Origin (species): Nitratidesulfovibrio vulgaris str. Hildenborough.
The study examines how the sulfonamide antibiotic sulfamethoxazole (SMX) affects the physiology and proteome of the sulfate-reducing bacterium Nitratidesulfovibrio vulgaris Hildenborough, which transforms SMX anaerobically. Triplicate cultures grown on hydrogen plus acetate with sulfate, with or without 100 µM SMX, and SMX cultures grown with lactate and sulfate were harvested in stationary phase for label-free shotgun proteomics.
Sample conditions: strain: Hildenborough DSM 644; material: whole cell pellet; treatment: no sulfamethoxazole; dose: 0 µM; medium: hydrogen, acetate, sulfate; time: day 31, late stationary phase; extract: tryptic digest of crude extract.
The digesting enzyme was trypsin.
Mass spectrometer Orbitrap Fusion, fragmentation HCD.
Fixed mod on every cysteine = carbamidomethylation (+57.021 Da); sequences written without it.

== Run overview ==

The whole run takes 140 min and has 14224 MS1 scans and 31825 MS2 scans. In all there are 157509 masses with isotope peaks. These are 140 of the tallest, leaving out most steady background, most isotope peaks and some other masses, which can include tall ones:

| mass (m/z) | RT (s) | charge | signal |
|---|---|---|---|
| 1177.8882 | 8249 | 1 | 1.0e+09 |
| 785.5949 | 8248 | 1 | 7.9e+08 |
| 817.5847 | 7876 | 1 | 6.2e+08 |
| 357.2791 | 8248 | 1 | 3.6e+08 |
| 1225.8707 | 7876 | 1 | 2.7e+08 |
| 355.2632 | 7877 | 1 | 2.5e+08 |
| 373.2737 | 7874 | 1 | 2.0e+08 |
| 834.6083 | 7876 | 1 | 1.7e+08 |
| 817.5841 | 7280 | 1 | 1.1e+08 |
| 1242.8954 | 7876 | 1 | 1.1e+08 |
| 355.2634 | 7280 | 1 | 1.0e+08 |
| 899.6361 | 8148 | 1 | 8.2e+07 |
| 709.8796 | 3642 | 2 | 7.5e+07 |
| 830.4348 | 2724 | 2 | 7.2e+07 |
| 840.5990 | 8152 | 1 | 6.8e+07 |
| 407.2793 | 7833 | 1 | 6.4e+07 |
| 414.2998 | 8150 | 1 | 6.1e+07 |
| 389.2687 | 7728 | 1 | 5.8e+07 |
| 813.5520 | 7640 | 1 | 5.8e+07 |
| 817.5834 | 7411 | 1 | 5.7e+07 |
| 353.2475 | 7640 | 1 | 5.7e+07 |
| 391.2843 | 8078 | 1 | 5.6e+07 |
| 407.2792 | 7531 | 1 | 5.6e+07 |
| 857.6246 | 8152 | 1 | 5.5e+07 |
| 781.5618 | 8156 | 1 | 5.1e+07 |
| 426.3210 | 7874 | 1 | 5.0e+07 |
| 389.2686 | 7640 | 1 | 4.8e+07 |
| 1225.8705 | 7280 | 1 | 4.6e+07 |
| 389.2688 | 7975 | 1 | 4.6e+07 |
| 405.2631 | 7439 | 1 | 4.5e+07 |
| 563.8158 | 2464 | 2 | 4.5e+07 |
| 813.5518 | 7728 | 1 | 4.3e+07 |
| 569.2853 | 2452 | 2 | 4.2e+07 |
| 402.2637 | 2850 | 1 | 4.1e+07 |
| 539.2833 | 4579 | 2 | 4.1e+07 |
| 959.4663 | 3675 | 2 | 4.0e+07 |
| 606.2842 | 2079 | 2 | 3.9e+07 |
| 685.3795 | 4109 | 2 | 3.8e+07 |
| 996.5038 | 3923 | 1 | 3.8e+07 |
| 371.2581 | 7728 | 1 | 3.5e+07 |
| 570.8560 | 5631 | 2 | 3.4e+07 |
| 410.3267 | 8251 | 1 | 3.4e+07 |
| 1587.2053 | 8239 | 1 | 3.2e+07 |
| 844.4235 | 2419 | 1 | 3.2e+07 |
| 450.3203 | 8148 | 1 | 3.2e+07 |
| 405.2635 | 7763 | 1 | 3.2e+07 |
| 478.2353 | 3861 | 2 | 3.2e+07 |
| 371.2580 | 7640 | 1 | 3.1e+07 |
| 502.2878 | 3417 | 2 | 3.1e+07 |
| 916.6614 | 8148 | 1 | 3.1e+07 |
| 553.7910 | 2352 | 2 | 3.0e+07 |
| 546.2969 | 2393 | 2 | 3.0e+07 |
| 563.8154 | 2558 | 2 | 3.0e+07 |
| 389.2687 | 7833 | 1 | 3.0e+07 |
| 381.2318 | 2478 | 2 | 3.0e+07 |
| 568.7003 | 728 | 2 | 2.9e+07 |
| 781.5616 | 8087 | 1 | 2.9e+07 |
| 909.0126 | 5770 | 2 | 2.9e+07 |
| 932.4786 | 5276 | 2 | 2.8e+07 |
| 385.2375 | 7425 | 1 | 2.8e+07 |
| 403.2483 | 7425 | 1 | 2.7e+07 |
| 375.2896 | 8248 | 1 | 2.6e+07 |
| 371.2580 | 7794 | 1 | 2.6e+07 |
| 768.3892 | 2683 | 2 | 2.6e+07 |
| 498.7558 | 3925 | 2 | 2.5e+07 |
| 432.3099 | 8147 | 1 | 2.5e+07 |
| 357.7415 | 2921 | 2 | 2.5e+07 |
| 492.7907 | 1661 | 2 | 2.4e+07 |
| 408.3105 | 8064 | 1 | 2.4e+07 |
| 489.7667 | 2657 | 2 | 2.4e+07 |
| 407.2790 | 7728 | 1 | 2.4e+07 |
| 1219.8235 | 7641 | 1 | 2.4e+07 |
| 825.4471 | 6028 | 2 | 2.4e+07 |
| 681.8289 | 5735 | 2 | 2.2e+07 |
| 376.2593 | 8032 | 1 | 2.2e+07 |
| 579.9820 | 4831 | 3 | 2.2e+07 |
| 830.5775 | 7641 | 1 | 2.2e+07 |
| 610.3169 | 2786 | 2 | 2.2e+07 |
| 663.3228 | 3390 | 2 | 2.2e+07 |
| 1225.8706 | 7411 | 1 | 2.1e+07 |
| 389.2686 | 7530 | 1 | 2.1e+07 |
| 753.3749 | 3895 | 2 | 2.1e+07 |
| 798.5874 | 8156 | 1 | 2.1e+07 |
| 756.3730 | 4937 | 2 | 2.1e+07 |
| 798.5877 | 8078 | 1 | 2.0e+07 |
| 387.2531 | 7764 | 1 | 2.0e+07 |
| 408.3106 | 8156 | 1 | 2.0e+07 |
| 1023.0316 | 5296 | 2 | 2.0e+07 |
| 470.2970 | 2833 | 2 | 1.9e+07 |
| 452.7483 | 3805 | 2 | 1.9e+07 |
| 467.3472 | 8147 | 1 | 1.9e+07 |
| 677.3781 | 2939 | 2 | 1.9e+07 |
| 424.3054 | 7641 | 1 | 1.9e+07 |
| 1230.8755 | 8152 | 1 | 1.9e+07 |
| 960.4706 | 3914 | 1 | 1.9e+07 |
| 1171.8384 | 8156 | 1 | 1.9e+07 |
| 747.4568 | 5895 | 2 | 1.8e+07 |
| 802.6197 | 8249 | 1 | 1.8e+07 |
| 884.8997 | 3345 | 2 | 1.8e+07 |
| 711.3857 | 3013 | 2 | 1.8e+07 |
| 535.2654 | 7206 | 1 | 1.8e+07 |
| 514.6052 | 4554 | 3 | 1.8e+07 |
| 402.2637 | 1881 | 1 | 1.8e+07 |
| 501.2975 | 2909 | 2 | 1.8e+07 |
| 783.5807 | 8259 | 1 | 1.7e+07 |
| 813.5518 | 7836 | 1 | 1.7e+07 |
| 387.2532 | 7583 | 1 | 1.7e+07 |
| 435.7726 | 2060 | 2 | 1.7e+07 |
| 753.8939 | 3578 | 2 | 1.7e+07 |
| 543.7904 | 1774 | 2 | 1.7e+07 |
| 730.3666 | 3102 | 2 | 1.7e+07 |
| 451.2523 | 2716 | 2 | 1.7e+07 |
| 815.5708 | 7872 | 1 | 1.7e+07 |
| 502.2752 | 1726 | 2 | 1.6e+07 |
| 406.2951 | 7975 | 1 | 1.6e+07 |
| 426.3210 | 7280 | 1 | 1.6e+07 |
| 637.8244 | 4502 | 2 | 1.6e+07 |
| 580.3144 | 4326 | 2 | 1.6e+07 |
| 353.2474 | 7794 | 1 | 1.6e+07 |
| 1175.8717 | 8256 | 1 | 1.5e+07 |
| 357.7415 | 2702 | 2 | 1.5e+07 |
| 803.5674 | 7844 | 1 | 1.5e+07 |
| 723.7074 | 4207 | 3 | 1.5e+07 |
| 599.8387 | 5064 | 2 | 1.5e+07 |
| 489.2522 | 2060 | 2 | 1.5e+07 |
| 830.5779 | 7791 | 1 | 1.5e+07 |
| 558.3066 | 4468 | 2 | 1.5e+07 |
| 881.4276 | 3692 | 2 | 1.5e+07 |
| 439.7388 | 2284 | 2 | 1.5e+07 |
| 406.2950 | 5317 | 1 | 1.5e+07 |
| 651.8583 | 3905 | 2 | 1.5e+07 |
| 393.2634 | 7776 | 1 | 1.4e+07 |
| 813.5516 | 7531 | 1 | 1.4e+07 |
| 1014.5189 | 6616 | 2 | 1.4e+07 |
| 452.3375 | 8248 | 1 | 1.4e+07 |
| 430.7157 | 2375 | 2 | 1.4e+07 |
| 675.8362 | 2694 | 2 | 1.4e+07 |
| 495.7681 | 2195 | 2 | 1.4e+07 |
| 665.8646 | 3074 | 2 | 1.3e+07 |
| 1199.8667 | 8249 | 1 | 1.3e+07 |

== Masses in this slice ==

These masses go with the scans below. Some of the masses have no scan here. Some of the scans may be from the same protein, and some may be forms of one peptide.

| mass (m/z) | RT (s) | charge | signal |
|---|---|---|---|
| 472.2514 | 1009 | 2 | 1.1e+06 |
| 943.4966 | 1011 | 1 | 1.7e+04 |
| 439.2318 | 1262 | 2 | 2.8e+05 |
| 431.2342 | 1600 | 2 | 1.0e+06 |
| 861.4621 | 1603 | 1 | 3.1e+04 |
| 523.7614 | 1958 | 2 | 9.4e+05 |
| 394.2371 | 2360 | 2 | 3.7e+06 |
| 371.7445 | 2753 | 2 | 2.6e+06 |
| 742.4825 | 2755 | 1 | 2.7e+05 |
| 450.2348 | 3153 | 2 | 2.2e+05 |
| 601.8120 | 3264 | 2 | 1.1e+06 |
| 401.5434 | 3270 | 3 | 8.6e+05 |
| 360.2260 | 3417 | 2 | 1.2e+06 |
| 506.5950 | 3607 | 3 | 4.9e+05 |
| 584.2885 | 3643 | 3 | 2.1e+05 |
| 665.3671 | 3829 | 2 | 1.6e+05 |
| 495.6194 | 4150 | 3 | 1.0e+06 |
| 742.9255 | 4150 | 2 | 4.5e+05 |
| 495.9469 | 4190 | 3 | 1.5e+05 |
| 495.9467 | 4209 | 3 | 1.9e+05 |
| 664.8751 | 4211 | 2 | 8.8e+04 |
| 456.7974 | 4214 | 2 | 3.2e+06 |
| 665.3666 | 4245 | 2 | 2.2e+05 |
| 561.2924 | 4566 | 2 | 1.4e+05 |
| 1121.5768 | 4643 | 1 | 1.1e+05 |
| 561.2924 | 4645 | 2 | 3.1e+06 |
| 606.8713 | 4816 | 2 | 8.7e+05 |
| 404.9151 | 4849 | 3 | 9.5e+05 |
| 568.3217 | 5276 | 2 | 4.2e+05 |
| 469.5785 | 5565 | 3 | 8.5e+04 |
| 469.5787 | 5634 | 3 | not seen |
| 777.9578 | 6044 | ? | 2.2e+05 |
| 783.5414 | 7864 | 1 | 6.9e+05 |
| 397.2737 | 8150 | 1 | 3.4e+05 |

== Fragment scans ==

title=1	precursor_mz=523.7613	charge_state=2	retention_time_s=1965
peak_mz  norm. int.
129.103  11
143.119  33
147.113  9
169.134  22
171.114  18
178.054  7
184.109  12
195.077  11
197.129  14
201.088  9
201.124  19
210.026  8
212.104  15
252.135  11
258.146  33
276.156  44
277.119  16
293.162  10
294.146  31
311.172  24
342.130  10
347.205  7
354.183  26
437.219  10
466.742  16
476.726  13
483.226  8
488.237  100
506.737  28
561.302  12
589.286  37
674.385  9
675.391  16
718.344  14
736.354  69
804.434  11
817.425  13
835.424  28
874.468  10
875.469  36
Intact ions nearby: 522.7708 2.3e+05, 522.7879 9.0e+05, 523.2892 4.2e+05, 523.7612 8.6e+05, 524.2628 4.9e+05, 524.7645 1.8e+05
Likeliest peptide: NPVFTPDEK
Reliability: 99%
Runners-up: none found
Fragment ions: y1-H2O = 129.103, y1 = 147.113, int. PV-CO = 169.134, a2 = 184.109, b2-NH3 = 195.077, int. PV = 197.129, b2 = 212.104, y2-H2O = 258.146, y2 = 276.156, b3-H2O = 293.162, b3-NH3 = 294.146, b3 = 311.172, int. PDE = 342.130, y8 2+ = 466.742, y4 = 488.237, y5 = 589.286, y6-H2O = 718.344, y6 = 736.354, y7 = 835.424
Likely co-fragmented peptide: AVAEIVDTAR/2 at m/z 522.79, with b2 = 171.114, y3 = 347.205, y5 = 561.302, y6 = 674.385, y8 = 874.468

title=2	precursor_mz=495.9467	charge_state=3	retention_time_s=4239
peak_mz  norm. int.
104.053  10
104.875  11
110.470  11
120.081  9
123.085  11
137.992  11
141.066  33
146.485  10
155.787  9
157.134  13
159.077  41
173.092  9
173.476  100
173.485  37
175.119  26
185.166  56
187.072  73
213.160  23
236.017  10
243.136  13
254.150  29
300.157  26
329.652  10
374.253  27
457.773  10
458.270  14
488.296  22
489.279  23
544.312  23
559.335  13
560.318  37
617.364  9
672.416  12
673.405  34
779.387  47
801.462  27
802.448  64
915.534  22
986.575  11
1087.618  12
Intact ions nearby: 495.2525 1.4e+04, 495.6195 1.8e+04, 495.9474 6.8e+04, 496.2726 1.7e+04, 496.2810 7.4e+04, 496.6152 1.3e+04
Likeliest peptide: GELVTAIELAN(deam)AKR
Reliability: 95%
Runners-up: none found
Fragment ions: a2 = 159.077, int. TA = 173.092, y1 = 175.119, int. LV-CO = 185.166, b2 = 187.072, int. LV = 213.160, int. EL = 243.136, b3 = 300.157, y3 = 374.253, y8 2+ = 458.270, y4 = 489.279, y10 2+ = 544.312, y5 = 560.318, y6 = 673.405, y7 = 802.448, y8 = 915.534, y9 = 986.575, y10 = 1087.618

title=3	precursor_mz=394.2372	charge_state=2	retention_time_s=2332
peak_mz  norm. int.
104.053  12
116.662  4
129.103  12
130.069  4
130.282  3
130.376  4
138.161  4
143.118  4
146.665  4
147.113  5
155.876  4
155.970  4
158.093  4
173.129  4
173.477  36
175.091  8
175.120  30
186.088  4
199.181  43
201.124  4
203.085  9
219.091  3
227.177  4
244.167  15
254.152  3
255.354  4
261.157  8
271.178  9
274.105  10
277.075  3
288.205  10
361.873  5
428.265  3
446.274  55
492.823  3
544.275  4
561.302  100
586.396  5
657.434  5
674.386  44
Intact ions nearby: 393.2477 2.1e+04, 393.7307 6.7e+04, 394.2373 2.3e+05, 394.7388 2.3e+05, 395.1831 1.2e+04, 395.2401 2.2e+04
Likeliest peptide: ILDASLR
Reliability: 90%
Runners-up: none found
Fragment ions: y1-NH3 = 158.093, int. SL-CO = 173.129, y1 = 175.120, a2 = 199.181, int. SL = 201.124, b2 = 227.177, y2-NH3 = 271.178, int. DAS = 274.105, y2 = 288.205, y4-H2O = 428.265, y4 = 446.274, y5-NH3 = 544.275, y5 = 561.302, y6 = 674.386

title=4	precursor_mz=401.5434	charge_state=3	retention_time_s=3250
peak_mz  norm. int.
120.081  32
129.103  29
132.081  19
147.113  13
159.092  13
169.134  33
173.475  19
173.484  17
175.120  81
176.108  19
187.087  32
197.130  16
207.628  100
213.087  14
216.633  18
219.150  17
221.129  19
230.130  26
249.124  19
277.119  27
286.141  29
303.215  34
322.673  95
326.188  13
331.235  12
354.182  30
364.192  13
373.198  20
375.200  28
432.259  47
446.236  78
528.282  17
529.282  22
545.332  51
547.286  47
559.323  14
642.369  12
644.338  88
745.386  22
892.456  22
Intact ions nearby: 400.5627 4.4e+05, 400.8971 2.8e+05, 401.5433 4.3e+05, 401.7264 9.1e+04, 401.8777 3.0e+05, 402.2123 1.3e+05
Relative to scan 1, the neutral mass is about 156.10 Da heavier. Shifted by that mass: that scan's y1 to 303.215 (y2 here), y2 to 432.259 (y3 here), y4 to 644.338 (y5 here), y5 to 745.386 (y6 here), y6 to 892.456 (y7 here).
Likeliest peptide: NPVFTPDEKR
Reliability: 99%
Runners-up: none found
Fragment ions: imm. F = 120.081, int. PV-CO = 169.134, y1 = 175.120, int. PV = 197.130, y3-H2O 2+ = 207.628, int. PD = 213.087, y3 2+ = 216.633, int. FT-CO = 221.129, int. FT = 249.124, y2 = 303.215, y5 2+ = 322.673, y6-H2O 2+ = 364.192, y6 2+ = 373.198, y3 = 432.259, y4 = 547.286, y5 = 644.338, y6 = 745.386, y7 = 892.456
Likely co-fragmented peptide: INKGDILAAER/3 at m/z 400.56, with y3 = 375.200, y4 = 446.236, b5 = 528.282, y5 = 559.323

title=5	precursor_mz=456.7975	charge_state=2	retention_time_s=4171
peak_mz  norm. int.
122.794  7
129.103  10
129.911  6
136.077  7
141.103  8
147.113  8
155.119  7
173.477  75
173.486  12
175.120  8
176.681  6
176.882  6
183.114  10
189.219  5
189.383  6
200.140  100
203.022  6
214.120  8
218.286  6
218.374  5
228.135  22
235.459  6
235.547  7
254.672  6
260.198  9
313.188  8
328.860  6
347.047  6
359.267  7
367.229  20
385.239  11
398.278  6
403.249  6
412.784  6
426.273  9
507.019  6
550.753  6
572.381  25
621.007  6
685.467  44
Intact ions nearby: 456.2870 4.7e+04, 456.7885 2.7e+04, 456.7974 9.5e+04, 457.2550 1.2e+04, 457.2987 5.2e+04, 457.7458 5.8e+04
Likeliest peptide: NILGGVVLK
Reliability: 99%
Runners-up: none found
Fragment ions: y1-H2O = 129.103, y1 = 147.113, a2 = 200.140, int. GGV = 214.120, b2 = 228.135, y2 = 260.198, int. GGVV = 313.188, y3 = 359.267, y6 = 572.381, y7 = 685.467

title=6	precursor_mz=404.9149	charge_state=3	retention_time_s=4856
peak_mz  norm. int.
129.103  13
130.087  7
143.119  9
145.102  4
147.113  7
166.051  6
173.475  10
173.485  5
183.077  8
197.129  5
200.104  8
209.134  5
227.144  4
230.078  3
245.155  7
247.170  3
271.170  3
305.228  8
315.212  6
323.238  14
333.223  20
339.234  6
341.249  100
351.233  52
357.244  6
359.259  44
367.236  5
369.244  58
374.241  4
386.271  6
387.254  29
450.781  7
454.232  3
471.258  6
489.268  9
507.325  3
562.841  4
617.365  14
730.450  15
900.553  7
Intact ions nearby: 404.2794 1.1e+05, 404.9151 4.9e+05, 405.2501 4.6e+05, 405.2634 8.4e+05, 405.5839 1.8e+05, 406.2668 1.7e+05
Likeliest peptide: AQLGILKDNIK
Reliability: 99%
Runners-up: none found
Fragment ions: y1-H2O = 129.103, y1-NH3 = 130.087, y1 = 147.113, b2-NH3 = 183.077, b2 = 200.104, y3 = 374.241, y8 2+ = 450.781, y4-H2O = 471.258, y4 = 489.268, y9 2+ = 507.325, y10-NH3 2+ = 562.841, y5 = 617.365, y6 = 730.450, y8 = 900.553

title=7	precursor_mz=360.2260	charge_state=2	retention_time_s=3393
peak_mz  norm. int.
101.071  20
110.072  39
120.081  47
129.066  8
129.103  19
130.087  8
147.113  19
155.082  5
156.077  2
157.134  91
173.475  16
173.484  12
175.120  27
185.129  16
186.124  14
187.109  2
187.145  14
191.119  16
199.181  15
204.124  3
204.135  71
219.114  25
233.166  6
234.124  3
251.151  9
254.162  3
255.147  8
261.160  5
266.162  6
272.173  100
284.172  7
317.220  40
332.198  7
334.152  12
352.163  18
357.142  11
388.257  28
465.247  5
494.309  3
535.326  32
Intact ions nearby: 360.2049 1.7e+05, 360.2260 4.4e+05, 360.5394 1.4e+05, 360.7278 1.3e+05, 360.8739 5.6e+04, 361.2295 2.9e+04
Likeliest peptide: ALFALGK
Reliability: 85%
Runners-up: none found
Fragment ions: imm. F = 120.081, y1-H2O = 129.103, y1-NH3 = 130.087, y1 = 147.113, a2 = 157.134, b2 = 185.129, y2-H2O = 186.124, y2-NH3 = 187.109, int. FA-CO = 191.119, y2 = 204.135, int. FA = 219.114, int. LF-CO = 233.166, int. LF = 261.160, y3 = 317.220, b3 = 332.198, y4 = 388.257, y5 = 535.326

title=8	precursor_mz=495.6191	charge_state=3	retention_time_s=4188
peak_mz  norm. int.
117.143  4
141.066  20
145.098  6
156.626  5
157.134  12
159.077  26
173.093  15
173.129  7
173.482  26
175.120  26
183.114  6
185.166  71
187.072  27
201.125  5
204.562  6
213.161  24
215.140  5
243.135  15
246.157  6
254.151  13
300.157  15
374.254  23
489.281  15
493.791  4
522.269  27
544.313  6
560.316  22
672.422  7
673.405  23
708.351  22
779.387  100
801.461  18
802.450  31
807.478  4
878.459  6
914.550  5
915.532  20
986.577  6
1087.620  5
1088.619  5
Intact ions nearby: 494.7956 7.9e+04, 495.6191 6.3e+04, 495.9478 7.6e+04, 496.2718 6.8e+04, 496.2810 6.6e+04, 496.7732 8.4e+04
Relative to scan 2, the neutral mass is about 0.98 Da lighter. The peaks in common include that scan's b2, b3, y1 and y3. Moved by the same mass: scan 2's y6 to 672.422, y7 to 801.461, y8 to 914.550.
Likeliest peptide: GELVTAIELANAKR
Reliability: 99%
Runners-up: none found
Fragment ions: a2 = 159.077, y1 = 175.120, b2 = 187.072, b3 = 300.157, y3 = 374.254, y6 = 672.422, y7 = 801.461, y8 = 914.550

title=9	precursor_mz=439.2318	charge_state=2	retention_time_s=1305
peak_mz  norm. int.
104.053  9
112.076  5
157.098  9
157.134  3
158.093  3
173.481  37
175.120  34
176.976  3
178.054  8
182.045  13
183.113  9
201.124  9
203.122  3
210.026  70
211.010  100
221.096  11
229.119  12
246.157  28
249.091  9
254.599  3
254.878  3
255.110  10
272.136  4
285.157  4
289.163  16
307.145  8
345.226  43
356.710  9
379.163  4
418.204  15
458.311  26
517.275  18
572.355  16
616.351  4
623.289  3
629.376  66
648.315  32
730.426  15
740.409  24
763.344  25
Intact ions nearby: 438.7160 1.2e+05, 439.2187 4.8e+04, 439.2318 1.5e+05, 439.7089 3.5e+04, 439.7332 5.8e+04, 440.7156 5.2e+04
Likeliest peptide: M(ox)TGNIVAR
Reliability: 99%
Runners-up: none found
Fragment ions: imm. M = 104.053, y1-NH3 = 158.093, y1 = 175.120, a2 = 221.096, y2 = 246.157, b2 = 249.091, int. GNI = 285.157, y3 = 345.226, y7-H2O 2+ = 356.710, y4 = 458.311, y5 = 572.355, y6 = 629.376, y7 = 730.426
Likely co-fragmented peptide: LDMVENR/2 at m/z 438.72, with b2 = 229.119, y2 = 289.163, y3 = 418.204, y4 = 517.275, y5 = 648.315, y6 = 763.344

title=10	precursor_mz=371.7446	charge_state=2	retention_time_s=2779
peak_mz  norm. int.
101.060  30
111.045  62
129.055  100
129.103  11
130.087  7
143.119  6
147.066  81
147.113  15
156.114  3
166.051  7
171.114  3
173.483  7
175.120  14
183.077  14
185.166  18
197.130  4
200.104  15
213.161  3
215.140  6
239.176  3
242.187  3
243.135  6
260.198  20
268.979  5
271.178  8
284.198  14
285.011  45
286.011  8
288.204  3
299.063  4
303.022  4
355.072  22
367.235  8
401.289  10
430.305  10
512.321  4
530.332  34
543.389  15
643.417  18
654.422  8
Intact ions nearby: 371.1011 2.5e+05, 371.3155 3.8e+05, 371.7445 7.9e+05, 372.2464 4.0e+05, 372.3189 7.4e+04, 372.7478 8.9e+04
Relative to scan 6, this peptide measures about 470.25 Da lighter. Shared peaks include scan 6's b2 and y1. Shifted by that mass: that scan's y6 to 260.198 (y2 here), y8 to 430.305 (y4 here).
Likeliest peptide: AQLGILK
Reliability: 98%
Runners-up: none found
Fragment ions: y1-H2O = 129.103, y1-NH3 = 130.087, y1 = 147.113, b2-NH3 = 183.077, b2 = 200.104, y2-H2O = 242.187, y2 = 260.198, y4 = 430.305, y5 = 543.389, y6-NH3 = 654.422

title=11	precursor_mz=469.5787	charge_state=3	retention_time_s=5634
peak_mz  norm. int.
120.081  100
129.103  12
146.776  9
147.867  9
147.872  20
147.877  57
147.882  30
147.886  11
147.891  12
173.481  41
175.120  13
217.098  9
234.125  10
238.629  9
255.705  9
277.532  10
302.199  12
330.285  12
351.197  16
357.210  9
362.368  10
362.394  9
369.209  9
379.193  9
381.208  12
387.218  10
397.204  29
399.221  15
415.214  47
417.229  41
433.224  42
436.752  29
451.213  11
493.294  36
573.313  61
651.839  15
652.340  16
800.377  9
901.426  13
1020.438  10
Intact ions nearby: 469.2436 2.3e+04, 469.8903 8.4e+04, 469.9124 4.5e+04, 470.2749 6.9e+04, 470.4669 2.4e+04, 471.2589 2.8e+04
Likeliest peptide: NFCLLLADRER
Reliability: 90%
Runners-up: none found
Fragment ions: imm. F = 120.081, y1 = 175.120, a2 = 234.125, y7 2+ = 436.752, y8 2+ = 493.294, y9 2+ = 573.313

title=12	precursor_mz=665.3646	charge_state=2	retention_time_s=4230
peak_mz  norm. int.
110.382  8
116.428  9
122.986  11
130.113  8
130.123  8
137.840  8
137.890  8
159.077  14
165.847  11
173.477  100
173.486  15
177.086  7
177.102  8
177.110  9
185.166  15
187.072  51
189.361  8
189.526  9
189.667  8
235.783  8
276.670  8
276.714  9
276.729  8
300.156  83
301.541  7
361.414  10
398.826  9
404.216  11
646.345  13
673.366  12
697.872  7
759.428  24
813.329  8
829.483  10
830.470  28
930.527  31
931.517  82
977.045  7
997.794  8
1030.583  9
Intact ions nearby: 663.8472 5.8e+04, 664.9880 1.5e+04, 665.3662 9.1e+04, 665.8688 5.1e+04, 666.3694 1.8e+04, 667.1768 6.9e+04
Relative to scan 2, the neutral mass is about 156.10 Da lighter. The peaks in common include that scan's b2 and b3. Shifted by that mass: scan 2's y5 to 404.216 (y4 here), y7 to 646.345 (y6 here), y8 to 759.428 (y7 here), y9 to 830.470 (y8 here), y10 to 931.517 (y9 here).
Likeliest peptide: GELVTAIELAN(deam)AK
Reliability: 90%
Runners-up: none found
Fragment ions: a2 = 159.077, b2 = 187.072, b3 = 300.156, y4 = 404.216, y6 = 646.345, y7 = 759.428, y8 = 830.470, y9 = 931.517, y10 = 1030.583

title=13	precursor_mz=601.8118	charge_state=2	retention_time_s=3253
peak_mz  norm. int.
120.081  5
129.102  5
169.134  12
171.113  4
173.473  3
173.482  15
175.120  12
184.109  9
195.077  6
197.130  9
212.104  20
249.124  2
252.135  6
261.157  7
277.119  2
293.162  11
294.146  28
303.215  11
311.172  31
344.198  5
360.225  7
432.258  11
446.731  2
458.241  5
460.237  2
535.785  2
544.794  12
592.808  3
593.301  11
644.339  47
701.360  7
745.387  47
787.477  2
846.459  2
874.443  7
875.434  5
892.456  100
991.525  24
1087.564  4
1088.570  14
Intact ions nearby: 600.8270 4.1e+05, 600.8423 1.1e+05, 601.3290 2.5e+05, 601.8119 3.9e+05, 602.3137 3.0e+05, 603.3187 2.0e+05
The same neutral mass as scan 4, in a different charge state and at about the same time. Recurring here: that scan's y1, y2, y3, y5, y6 and y7.
Likeliest peptide: NPVFTPDEKR
Reliability: 99%
Runners-up: none found
Fragment ions: imm. F = 120.081, int. PV-CO = 169.134, y1 = 175.120, a2 = 184.109, b2-NH3 = 195.077, int. PV = 197.130, b2 = 212.104, int. FT = 249.124, b3-H2O = 293.162, b3-NH3 = 294.146, y2 = 303.215, b3 = 311.172, int. PVF = 344.198, y3 = 432.258, y7 2+ = 446.731, b4 = 458.241, y9-H2O 2+ = 535.785, y9 2+ = 544.794, precursor-H2O 2+ = 592.808, precursor-NH3 2+ = 593.301, y5 = 644.339, y6 = 745.387, y7-H2O = 874.443, y7-NH3 = 875.434, y7 = 892.456, y8 = 991.525, y9 = 1088.570

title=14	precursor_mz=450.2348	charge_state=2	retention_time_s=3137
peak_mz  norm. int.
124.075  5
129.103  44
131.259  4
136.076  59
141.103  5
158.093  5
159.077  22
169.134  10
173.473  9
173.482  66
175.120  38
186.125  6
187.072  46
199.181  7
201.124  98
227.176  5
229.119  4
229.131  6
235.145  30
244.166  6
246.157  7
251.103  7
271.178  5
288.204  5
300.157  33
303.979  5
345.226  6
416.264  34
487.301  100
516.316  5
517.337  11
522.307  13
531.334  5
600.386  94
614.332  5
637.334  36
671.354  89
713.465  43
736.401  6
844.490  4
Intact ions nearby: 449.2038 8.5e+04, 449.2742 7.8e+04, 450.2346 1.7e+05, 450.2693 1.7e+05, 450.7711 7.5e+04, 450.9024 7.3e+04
Likeliest peptide: not identified
Some peaks fit a peptide that may have been co-isolated: DALLAAVAR/2 at m/z 450.27, with y1 = 175.120, b2 = 187.072, y2 = 246.157, b3 = 300.157, y3 = 345.226, y4 = 416.264, y5 = 487.301, y6 = 600.386, y7 = 713.465

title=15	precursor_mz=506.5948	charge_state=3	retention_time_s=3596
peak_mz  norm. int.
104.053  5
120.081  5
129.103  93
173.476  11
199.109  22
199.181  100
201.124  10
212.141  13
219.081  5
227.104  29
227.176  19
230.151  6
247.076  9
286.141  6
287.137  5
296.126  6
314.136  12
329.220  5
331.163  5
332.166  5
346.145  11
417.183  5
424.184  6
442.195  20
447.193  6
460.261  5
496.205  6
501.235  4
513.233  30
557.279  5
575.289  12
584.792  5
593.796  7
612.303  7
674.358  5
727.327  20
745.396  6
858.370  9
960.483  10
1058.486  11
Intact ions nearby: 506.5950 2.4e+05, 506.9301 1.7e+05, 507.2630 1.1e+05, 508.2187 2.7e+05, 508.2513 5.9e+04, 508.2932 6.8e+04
Likeliest peptide: none found

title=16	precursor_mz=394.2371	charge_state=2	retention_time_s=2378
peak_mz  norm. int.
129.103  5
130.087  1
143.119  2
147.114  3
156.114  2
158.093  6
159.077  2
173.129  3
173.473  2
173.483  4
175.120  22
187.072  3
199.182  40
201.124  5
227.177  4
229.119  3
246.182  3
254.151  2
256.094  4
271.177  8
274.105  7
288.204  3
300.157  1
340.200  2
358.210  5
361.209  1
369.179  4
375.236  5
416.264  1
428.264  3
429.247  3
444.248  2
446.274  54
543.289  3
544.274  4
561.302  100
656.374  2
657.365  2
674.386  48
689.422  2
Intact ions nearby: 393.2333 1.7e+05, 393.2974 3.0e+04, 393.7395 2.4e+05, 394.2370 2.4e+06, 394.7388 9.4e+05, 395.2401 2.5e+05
The same precursor as scan 3. Shared peaks include that scan's b2, y1, y2, y4, y5 and y6.
Likeliest peptide: ILDASLR
Reliability: 98%
Runners-up: none found
Fragment ions: y1-NH3 = 158.093, int. AS = 159.077, int. SL-CO = 173.129, y1 = 175.120, int. DA = 187.072, a2 = 199.182, int. SL = 201.124, b2 = 227.177, int. LD = 229.119, int. DAS-H2O = 256.094, y2-NH3 = 271.177, int. DAS = 274.105, y2 = 288.204, int. LDA = 300.157, y3-NH3 = 358.210, y3 = 375.236, y4-H2O = 428.264, y4-NH3 = 429.247, y4 = 446.274, y5-H2O = 543.289, y5-NH3 = 544.274, y5 = 561.302, y6-H2O = 656.374, y6-NH3 = 657.365, y6 = 674.386

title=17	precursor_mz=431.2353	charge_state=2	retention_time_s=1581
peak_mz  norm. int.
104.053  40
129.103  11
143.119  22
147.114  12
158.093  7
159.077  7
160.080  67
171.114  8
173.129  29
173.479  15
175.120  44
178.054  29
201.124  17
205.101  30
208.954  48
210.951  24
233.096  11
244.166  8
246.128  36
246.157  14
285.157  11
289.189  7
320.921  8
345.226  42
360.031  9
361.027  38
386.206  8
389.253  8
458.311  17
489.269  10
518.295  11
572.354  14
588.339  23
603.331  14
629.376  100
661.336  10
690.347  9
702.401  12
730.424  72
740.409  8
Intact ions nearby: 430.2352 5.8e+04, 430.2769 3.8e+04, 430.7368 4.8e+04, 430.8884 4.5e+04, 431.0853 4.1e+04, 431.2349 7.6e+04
Against scan 9, this peptide measures about 15.99 Da lighter. The peaks in common include scan 9's y1, y2, y3, y4, y5, y6 and y7. Moved by the same mass: that scan's b2 to 233.096.
Likeliest peptide: MTGNIVAR
Reliability: 99%
Runners-up: none found
Fragment ions: imm. M = 104.053, int. VA-CO = 143.119, y1-NH3 = 158.093, int. TG = 159.077, int. VA = 171.114, y1 = 175.120, a2 = 205.101, b2 = 233.096, y2 = 246.157, int. GNI = 285.157, y3 = 345.226, int. TGNI = 386.206, y4 = 458.311, y5 = 572.354, y6 = 629.376, y7 = 730.424

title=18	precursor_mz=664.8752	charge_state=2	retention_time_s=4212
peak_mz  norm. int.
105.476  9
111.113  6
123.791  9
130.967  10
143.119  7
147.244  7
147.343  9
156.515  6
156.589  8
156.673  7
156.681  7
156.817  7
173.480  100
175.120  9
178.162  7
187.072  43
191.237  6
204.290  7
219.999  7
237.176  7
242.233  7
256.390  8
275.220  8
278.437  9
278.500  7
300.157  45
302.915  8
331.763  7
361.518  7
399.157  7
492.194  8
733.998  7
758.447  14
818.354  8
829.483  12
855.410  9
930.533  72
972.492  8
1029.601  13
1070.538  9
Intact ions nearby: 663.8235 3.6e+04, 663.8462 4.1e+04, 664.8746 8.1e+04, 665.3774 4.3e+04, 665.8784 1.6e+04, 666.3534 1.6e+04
Compared with scan 12, the neutral mass is about 0.98 Da lighter. Recurring here: scan 12's b2 and b3. Moved by the same mass: that scan's y7 to 758.447, y8 to 829.483, y9 to 930.533, y10 to 1029.601.
Likeliest peptide: GELVTAIELANAK
Reliability: 90%
Runners-up: none found
Fragment ions: b2 = 187.072, b3 = 300.157, y7 = 758.447, y8 = 829.483, y9 = 930.533, y10 = 1029.601

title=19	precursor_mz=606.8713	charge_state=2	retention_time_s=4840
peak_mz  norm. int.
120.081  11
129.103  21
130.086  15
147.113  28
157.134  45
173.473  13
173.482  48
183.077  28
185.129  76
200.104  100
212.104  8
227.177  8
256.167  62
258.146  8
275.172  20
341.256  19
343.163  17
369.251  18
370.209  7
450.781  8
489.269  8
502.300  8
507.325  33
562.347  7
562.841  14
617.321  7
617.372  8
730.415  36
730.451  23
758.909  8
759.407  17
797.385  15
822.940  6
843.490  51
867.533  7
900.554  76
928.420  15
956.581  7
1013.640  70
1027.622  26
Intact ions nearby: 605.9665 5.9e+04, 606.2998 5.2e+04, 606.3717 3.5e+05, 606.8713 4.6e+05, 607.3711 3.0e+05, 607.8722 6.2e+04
Same neutral mass as scan 6, at another charge and at about the same time. Recurring here: scan 6's b2, y1, y4, y6, y8, y8 2+ and y9 2+.
Likeliest peptide: AQLGILKDNIK
Reliability: 98%
Runners-up: none found
Fragment ions: y1-H2O = 129.103, y1-NH3 = 130.086, y1 = 147.113, b2-NH3 = 183.077, b2 = 200.104, int. IL = 227.177, int. DNI = 343.163, b4 = 370.209, y8 2+ = 450.781, y4 = 489.269, y9 2+ = 507.325, y10-H2O 2+ = 562.347, y10-NH3 2+ = 562.841, y6 = 730.451, y8 = 900.554, y9 = 1013.640
Likely co-fragmented peptide: LAALLLDNIQK/2 at m/z 606.37, with b2 = 185.129, b3 = 256.167, y2 = 275.172, b4 = 369.251, y4 = 502.300, y6 = 730.415, y8 = 956.581, y9 = 1027.622

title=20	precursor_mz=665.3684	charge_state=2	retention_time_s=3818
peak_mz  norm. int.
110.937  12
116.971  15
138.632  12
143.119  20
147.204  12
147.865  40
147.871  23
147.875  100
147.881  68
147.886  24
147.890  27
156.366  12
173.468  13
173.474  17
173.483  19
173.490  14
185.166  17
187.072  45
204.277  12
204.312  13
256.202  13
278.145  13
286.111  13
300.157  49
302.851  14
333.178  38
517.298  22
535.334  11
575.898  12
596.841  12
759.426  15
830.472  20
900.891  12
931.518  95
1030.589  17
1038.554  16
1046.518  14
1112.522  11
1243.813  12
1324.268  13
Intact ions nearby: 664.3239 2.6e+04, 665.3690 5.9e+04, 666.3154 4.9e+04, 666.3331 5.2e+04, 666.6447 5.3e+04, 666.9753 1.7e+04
Same precursor as scan 12, but 7 min earlier. The peaks in common include that scan's b2, b3, y7, y8, y9 and y10.
Likeliest peptide: GELVTAIELAN(deam)AK
Reliability: 90%
Runners-up: none found
Fragment ions: b2 = 187.072, b3 = 300.157, y3 = 333.178, y5 = 517.298, y7 = 759.426, y8 = 830.472, y9 = 931.518, y10 = 1030.589

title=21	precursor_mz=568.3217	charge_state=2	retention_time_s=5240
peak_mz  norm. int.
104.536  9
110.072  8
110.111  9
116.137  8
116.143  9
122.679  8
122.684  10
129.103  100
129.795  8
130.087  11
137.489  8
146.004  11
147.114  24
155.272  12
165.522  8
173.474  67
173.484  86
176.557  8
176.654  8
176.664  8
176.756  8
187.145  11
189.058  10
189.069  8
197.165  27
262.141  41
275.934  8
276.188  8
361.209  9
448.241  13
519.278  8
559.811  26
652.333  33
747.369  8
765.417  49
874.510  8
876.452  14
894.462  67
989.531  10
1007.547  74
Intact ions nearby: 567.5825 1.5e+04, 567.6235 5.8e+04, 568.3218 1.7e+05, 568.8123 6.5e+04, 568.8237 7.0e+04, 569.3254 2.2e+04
Likeliest peptide: KLELGFSVDK
Reliability: 99%
Runners-up: none found
Fragment ions: y1-H2O = 129.103, y1-NH3 = 130.087, y1 = 147.114, y2 = 262.141, y3 = 361.209, y4 = 448.241, precursor-NH3 2+ = 559.811, y6 = 652.333, y7 = 765.417, b8 = 874.510, y8-H2O = 876.452, y8 = 894.462, b9 = 989.531, y9 = 1007.547

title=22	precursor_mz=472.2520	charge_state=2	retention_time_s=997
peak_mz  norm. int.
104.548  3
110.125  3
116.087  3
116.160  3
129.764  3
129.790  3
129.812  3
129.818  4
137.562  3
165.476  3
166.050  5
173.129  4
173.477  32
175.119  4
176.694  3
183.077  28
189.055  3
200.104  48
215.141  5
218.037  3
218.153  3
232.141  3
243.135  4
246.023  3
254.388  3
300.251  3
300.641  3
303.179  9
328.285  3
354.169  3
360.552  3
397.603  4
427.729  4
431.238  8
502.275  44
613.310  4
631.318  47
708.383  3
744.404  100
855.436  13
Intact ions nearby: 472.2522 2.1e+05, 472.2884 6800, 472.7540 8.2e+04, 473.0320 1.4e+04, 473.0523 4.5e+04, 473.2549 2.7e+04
Likeliest peptide: AQLEAQAGR
Reliability: 99%
Runners-up: none found
Fragment ions: y1 = 175.119, b2-NH3 = 183.077, b2 = 200.104, int. LE-CO = 215.141, y2 = 232.141, int. LE = 243.135, y3 = 303.179, y8-H2O 2+ = 427.729, y4 = 431.238, y5 = 502.275, y6-H2O = 613.310, y6 = 631.318, y7 = 744.404, y8-NH3 = 855.436

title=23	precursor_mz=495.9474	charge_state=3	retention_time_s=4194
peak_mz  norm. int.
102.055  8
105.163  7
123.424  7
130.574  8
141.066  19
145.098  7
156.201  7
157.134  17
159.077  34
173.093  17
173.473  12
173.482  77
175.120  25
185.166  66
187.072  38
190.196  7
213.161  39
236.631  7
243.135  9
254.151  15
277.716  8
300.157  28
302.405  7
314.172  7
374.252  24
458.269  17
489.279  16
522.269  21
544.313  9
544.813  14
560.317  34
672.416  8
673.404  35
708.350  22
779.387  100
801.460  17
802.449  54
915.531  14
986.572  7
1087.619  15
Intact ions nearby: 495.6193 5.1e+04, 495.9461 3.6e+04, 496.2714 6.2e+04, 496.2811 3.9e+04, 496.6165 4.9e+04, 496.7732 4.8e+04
Same precursor as scan 2. Shared peaks include that scan's y5, y6, y7, y8, y8 2+, y9, y10 and y10 2+.
Likeliest peptide: GELVTAIELAN(deam)AKR
Reliability: 99%
Runners-up: none found
Fragment ions: imm. E = 102.055, int. TA-CO = 145.098, a2 = 159.077, int. TA = 173.093, y1 = 175.120, int. LV-CO = 185.166, b2 = 187.072, int. LV = 213.161, y4-NH3 2+ = 236.631, int. EL = 243.135, b3 = 300.157, int. AIE = 314.172, y3 = 374.252, y8 2+ = 458.269, y4 = 489.279, y10 2+ = 544.313, y5 = 560.317, y6 = 673.404, y7 = 802.449, y8 = 915.531, y9 = 986.572, y10 = 1087.619

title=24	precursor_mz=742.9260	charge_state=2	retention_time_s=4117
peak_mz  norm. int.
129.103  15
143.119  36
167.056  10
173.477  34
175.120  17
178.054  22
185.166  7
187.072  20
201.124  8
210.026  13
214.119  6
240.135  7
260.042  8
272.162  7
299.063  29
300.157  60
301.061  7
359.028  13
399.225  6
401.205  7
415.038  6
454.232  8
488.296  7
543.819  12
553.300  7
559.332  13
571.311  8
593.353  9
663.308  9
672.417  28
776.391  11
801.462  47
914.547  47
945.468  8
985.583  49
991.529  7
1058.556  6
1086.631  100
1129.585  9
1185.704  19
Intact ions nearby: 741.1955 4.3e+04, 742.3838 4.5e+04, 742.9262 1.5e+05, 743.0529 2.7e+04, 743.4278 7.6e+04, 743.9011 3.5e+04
Same neutral mass as scan 8, in a different charge state. Recurring here: scan 8's b2, b3, y1, y6, y7 and y8.
Likeliest peptide: GELVTAIELANAKR
Reliability: 99%
Runners-up: none found
Fragment ions: y1 = 175.120, b2 = 187.072, int. VT = 201.124, a3 = 272.162, b3 = 300.157, b4 = 399.225, y4 = 488.296, y10 2+ = 543.819, b6-H2O = 553.300, y5 = 559.332, b6 = 571.311, y11 2+ = 593.353, y6 = 672.417, y7 = 801.462, y8 = 914.547, y9 = 985.583, y10 = 1086.631, y11 = 1185.704

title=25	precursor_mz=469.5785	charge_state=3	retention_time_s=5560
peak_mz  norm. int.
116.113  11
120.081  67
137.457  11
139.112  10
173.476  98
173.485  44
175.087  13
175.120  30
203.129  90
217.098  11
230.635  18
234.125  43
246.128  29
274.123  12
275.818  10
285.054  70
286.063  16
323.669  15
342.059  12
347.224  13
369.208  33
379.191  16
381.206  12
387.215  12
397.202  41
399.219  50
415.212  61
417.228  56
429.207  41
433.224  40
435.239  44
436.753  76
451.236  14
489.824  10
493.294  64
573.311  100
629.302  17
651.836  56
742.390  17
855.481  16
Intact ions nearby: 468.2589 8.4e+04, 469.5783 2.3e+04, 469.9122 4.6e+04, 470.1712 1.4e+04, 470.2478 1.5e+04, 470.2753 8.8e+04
Same precursor as scan 11. Shared peaks include that scan's y1, y7 2+, y8 2+ and y9 2+.
Likeliest peptide: NFCLLLADRER
Reliability: 99%
Runners-up: none found
Fragment ions: imm. F = 120.081, y1 = 175.120, y3 2+ = 230.635, a2 = 234.125, y5 2+ = 323.669, y7 2+ = 436.753, y8 2+ = 493.294, y9 2+ = 573.311, y5-NH3 = 629.302, y6-NH3 = 742.390

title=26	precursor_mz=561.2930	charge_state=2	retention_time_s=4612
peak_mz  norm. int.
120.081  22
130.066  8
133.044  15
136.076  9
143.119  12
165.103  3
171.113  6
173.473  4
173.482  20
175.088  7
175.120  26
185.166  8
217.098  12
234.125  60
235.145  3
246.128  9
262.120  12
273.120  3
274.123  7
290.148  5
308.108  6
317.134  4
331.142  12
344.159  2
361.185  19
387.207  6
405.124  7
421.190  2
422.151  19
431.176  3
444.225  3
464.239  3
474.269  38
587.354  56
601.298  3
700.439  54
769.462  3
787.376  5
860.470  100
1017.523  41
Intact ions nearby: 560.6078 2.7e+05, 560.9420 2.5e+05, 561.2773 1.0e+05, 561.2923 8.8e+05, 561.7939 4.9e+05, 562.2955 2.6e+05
Likeliest peptide: NFCLLLADR
Reliability: 99%
Runners-up: none found
Fragment ions: imm. F = 120.081, imm. C(cam) = 133.044, y1 = 175.120, a2 = 234.125, int. CL-CO = 246.128, b2 = 262.120, y2-NH3 = 273.120, int. CL = 274.123, y2 = 290.148, int. FC = 308.108, y3-NH3 = 344.159, y3 = 361.185, int. CLL = 387.207, b3-NH3 = 405.124, int. FCL = 421.190, b3 = 422.151, y4 = 474.269, y5 = 587.354, y6 = 700.439, y7 = 860.470

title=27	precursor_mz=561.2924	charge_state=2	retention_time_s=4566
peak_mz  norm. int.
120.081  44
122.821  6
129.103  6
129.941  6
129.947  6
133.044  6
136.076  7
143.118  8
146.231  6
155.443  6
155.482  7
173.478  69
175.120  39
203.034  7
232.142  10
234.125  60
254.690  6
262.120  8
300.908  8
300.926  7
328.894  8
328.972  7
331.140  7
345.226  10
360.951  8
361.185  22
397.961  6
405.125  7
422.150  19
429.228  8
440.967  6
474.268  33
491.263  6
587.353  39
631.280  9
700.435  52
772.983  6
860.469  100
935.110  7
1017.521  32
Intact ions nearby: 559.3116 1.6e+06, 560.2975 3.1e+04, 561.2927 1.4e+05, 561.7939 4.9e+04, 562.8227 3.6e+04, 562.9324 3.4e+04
Same precursor as scan 26. Shared peaks include that scan's b2, b3, y1, y3, y4, y5, y6 and y7.
Likeliest peptide: NFCLLLADR
Reliability: 99%
Runners-up: none found
Fragment ions: imm. F = 120.081, imm. C(cam) = 133.044, y1 = 175.120, a2 = 234.125, b2 = 262.120, y3 = 361.185, b3-NH3 = 405.125, b3 = 422.150, y4 = 474.268, y5 = 587.353, y6 = 700.435, y7 = 860.469

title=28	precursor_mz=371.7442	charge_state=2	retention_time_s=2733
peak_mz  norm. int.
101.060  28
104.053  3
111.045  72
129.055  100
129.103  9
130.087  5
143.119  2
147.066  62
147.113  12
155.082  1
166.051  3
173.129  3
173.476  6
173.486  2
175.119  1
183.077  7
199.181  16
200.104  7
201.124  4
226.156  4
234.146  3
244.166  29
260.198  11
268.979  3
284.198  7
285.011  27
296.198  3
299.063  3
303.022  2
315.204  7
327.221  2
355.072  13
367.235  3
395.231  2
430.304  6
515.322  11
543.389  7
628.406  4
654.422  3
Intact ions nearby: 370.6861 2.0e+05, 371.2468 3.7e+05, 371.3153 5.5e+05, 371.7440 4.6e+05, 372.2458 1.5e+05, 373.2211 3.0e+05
Same precursor as scan 10. Shared peaks include that scan's b2, y1, y2, y4 and y5.
Likeliest peptide: AQLGILK
Reliability: 90%
Runners-up: none found
Fragment ions: y1-H2O = 129.103, y1-NH3 = 130.087, y1 = 147.113, b2-NH3 = 183.077, b2 = 200.104, y2 = 260.198, y4 = 430.304, y5 = 543.389, y6-NH3 = 654.422

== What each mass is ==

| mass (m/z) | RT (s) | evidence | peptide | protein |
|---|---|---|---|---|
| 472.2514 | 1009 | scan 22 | AQLEAQAGR | atpH |
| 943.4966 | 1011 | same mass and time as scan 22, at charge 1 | AQLEAQAGR | atpH |
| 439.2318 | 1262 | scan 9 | M(ox)TGNIVAR | atpH |
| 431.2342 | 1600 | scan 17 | MTGNIVAR | atpH |
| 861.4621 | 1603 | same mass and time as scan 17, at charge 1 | MTGNIVAR | atpH |
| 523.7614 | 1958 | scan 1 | NPVFTPDEK | atpH |
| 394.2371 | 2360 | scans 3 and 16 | ILDASLR | atpH |
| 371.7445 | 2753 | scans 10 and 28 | AQLGILK | atpH |
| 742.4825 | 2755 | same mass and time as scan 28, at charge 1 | AQLGILK | atpH |
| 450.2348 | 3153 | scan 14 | unassigned | - |
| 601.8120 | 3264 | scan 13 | NPVFTPDEKR | atpH |
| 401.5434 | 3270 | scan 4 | NPVFTPDEKR | atpH |
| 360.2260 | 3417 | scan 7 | ALFALGK | atpH |
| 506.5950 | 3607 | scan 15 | unassigned | - |
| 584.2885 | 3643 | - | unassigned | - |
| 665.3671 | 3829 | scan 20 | GELVTAIELAN(deam)AK | atpH |
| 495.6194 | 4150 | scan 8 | GELVTAIELANAKR | atpH |
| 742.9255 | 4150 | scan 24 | GELVTAIELANAKR | atpH |
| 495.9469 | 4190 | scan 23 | GELVTAIELAN(deam)AKR | atpH |
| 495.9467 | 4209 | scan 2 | GELVTAIELAN(deam)AKR | atpH |
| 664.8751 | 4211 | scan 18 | GELVTAIELANAK | atpH |
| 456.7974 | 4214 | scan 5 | NILGGVVLK | atpH |
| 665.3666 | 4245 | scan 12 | GELVTAIELAN(deam)AK | atpH |
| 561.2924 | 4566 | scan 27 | NFCLLLADR | atpH |
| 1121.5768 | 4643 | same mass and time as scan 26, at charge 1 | NFCLLLADR | atpH |
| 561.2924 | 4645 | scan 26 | NFCLLLADR | atpH |
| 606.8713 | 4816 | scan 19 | AQLGILKDNIK | atpH |
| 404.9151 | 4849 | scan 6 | AQLGILKDNIK | atpH |
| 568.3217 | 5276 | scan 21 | KLELGFSVDK | atpH |
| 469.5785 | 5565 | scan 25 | NFCLLLADRER | atpH |
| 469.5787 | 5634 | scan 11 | NFCLLLADRER | atpH |
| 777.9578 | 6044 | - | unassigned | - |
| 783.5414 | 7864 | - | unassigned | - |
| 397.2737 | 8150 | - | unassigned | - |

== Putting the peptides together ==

- Scans 1, 2, 3, 4, 5, 6, 7, 8, 9, 10, 11, 12, 13, 16, 17, 18, 19, 20, 21, 22, 23, 24, 25, 26, 27 and 28: 14 peptides of ATP synthase subunit delta (atpH, Q72E01). These scans cover residues 1-8, 13-19, 52-61, 79-89, 113-126, 131-158 and 163-180 of its 183 residues.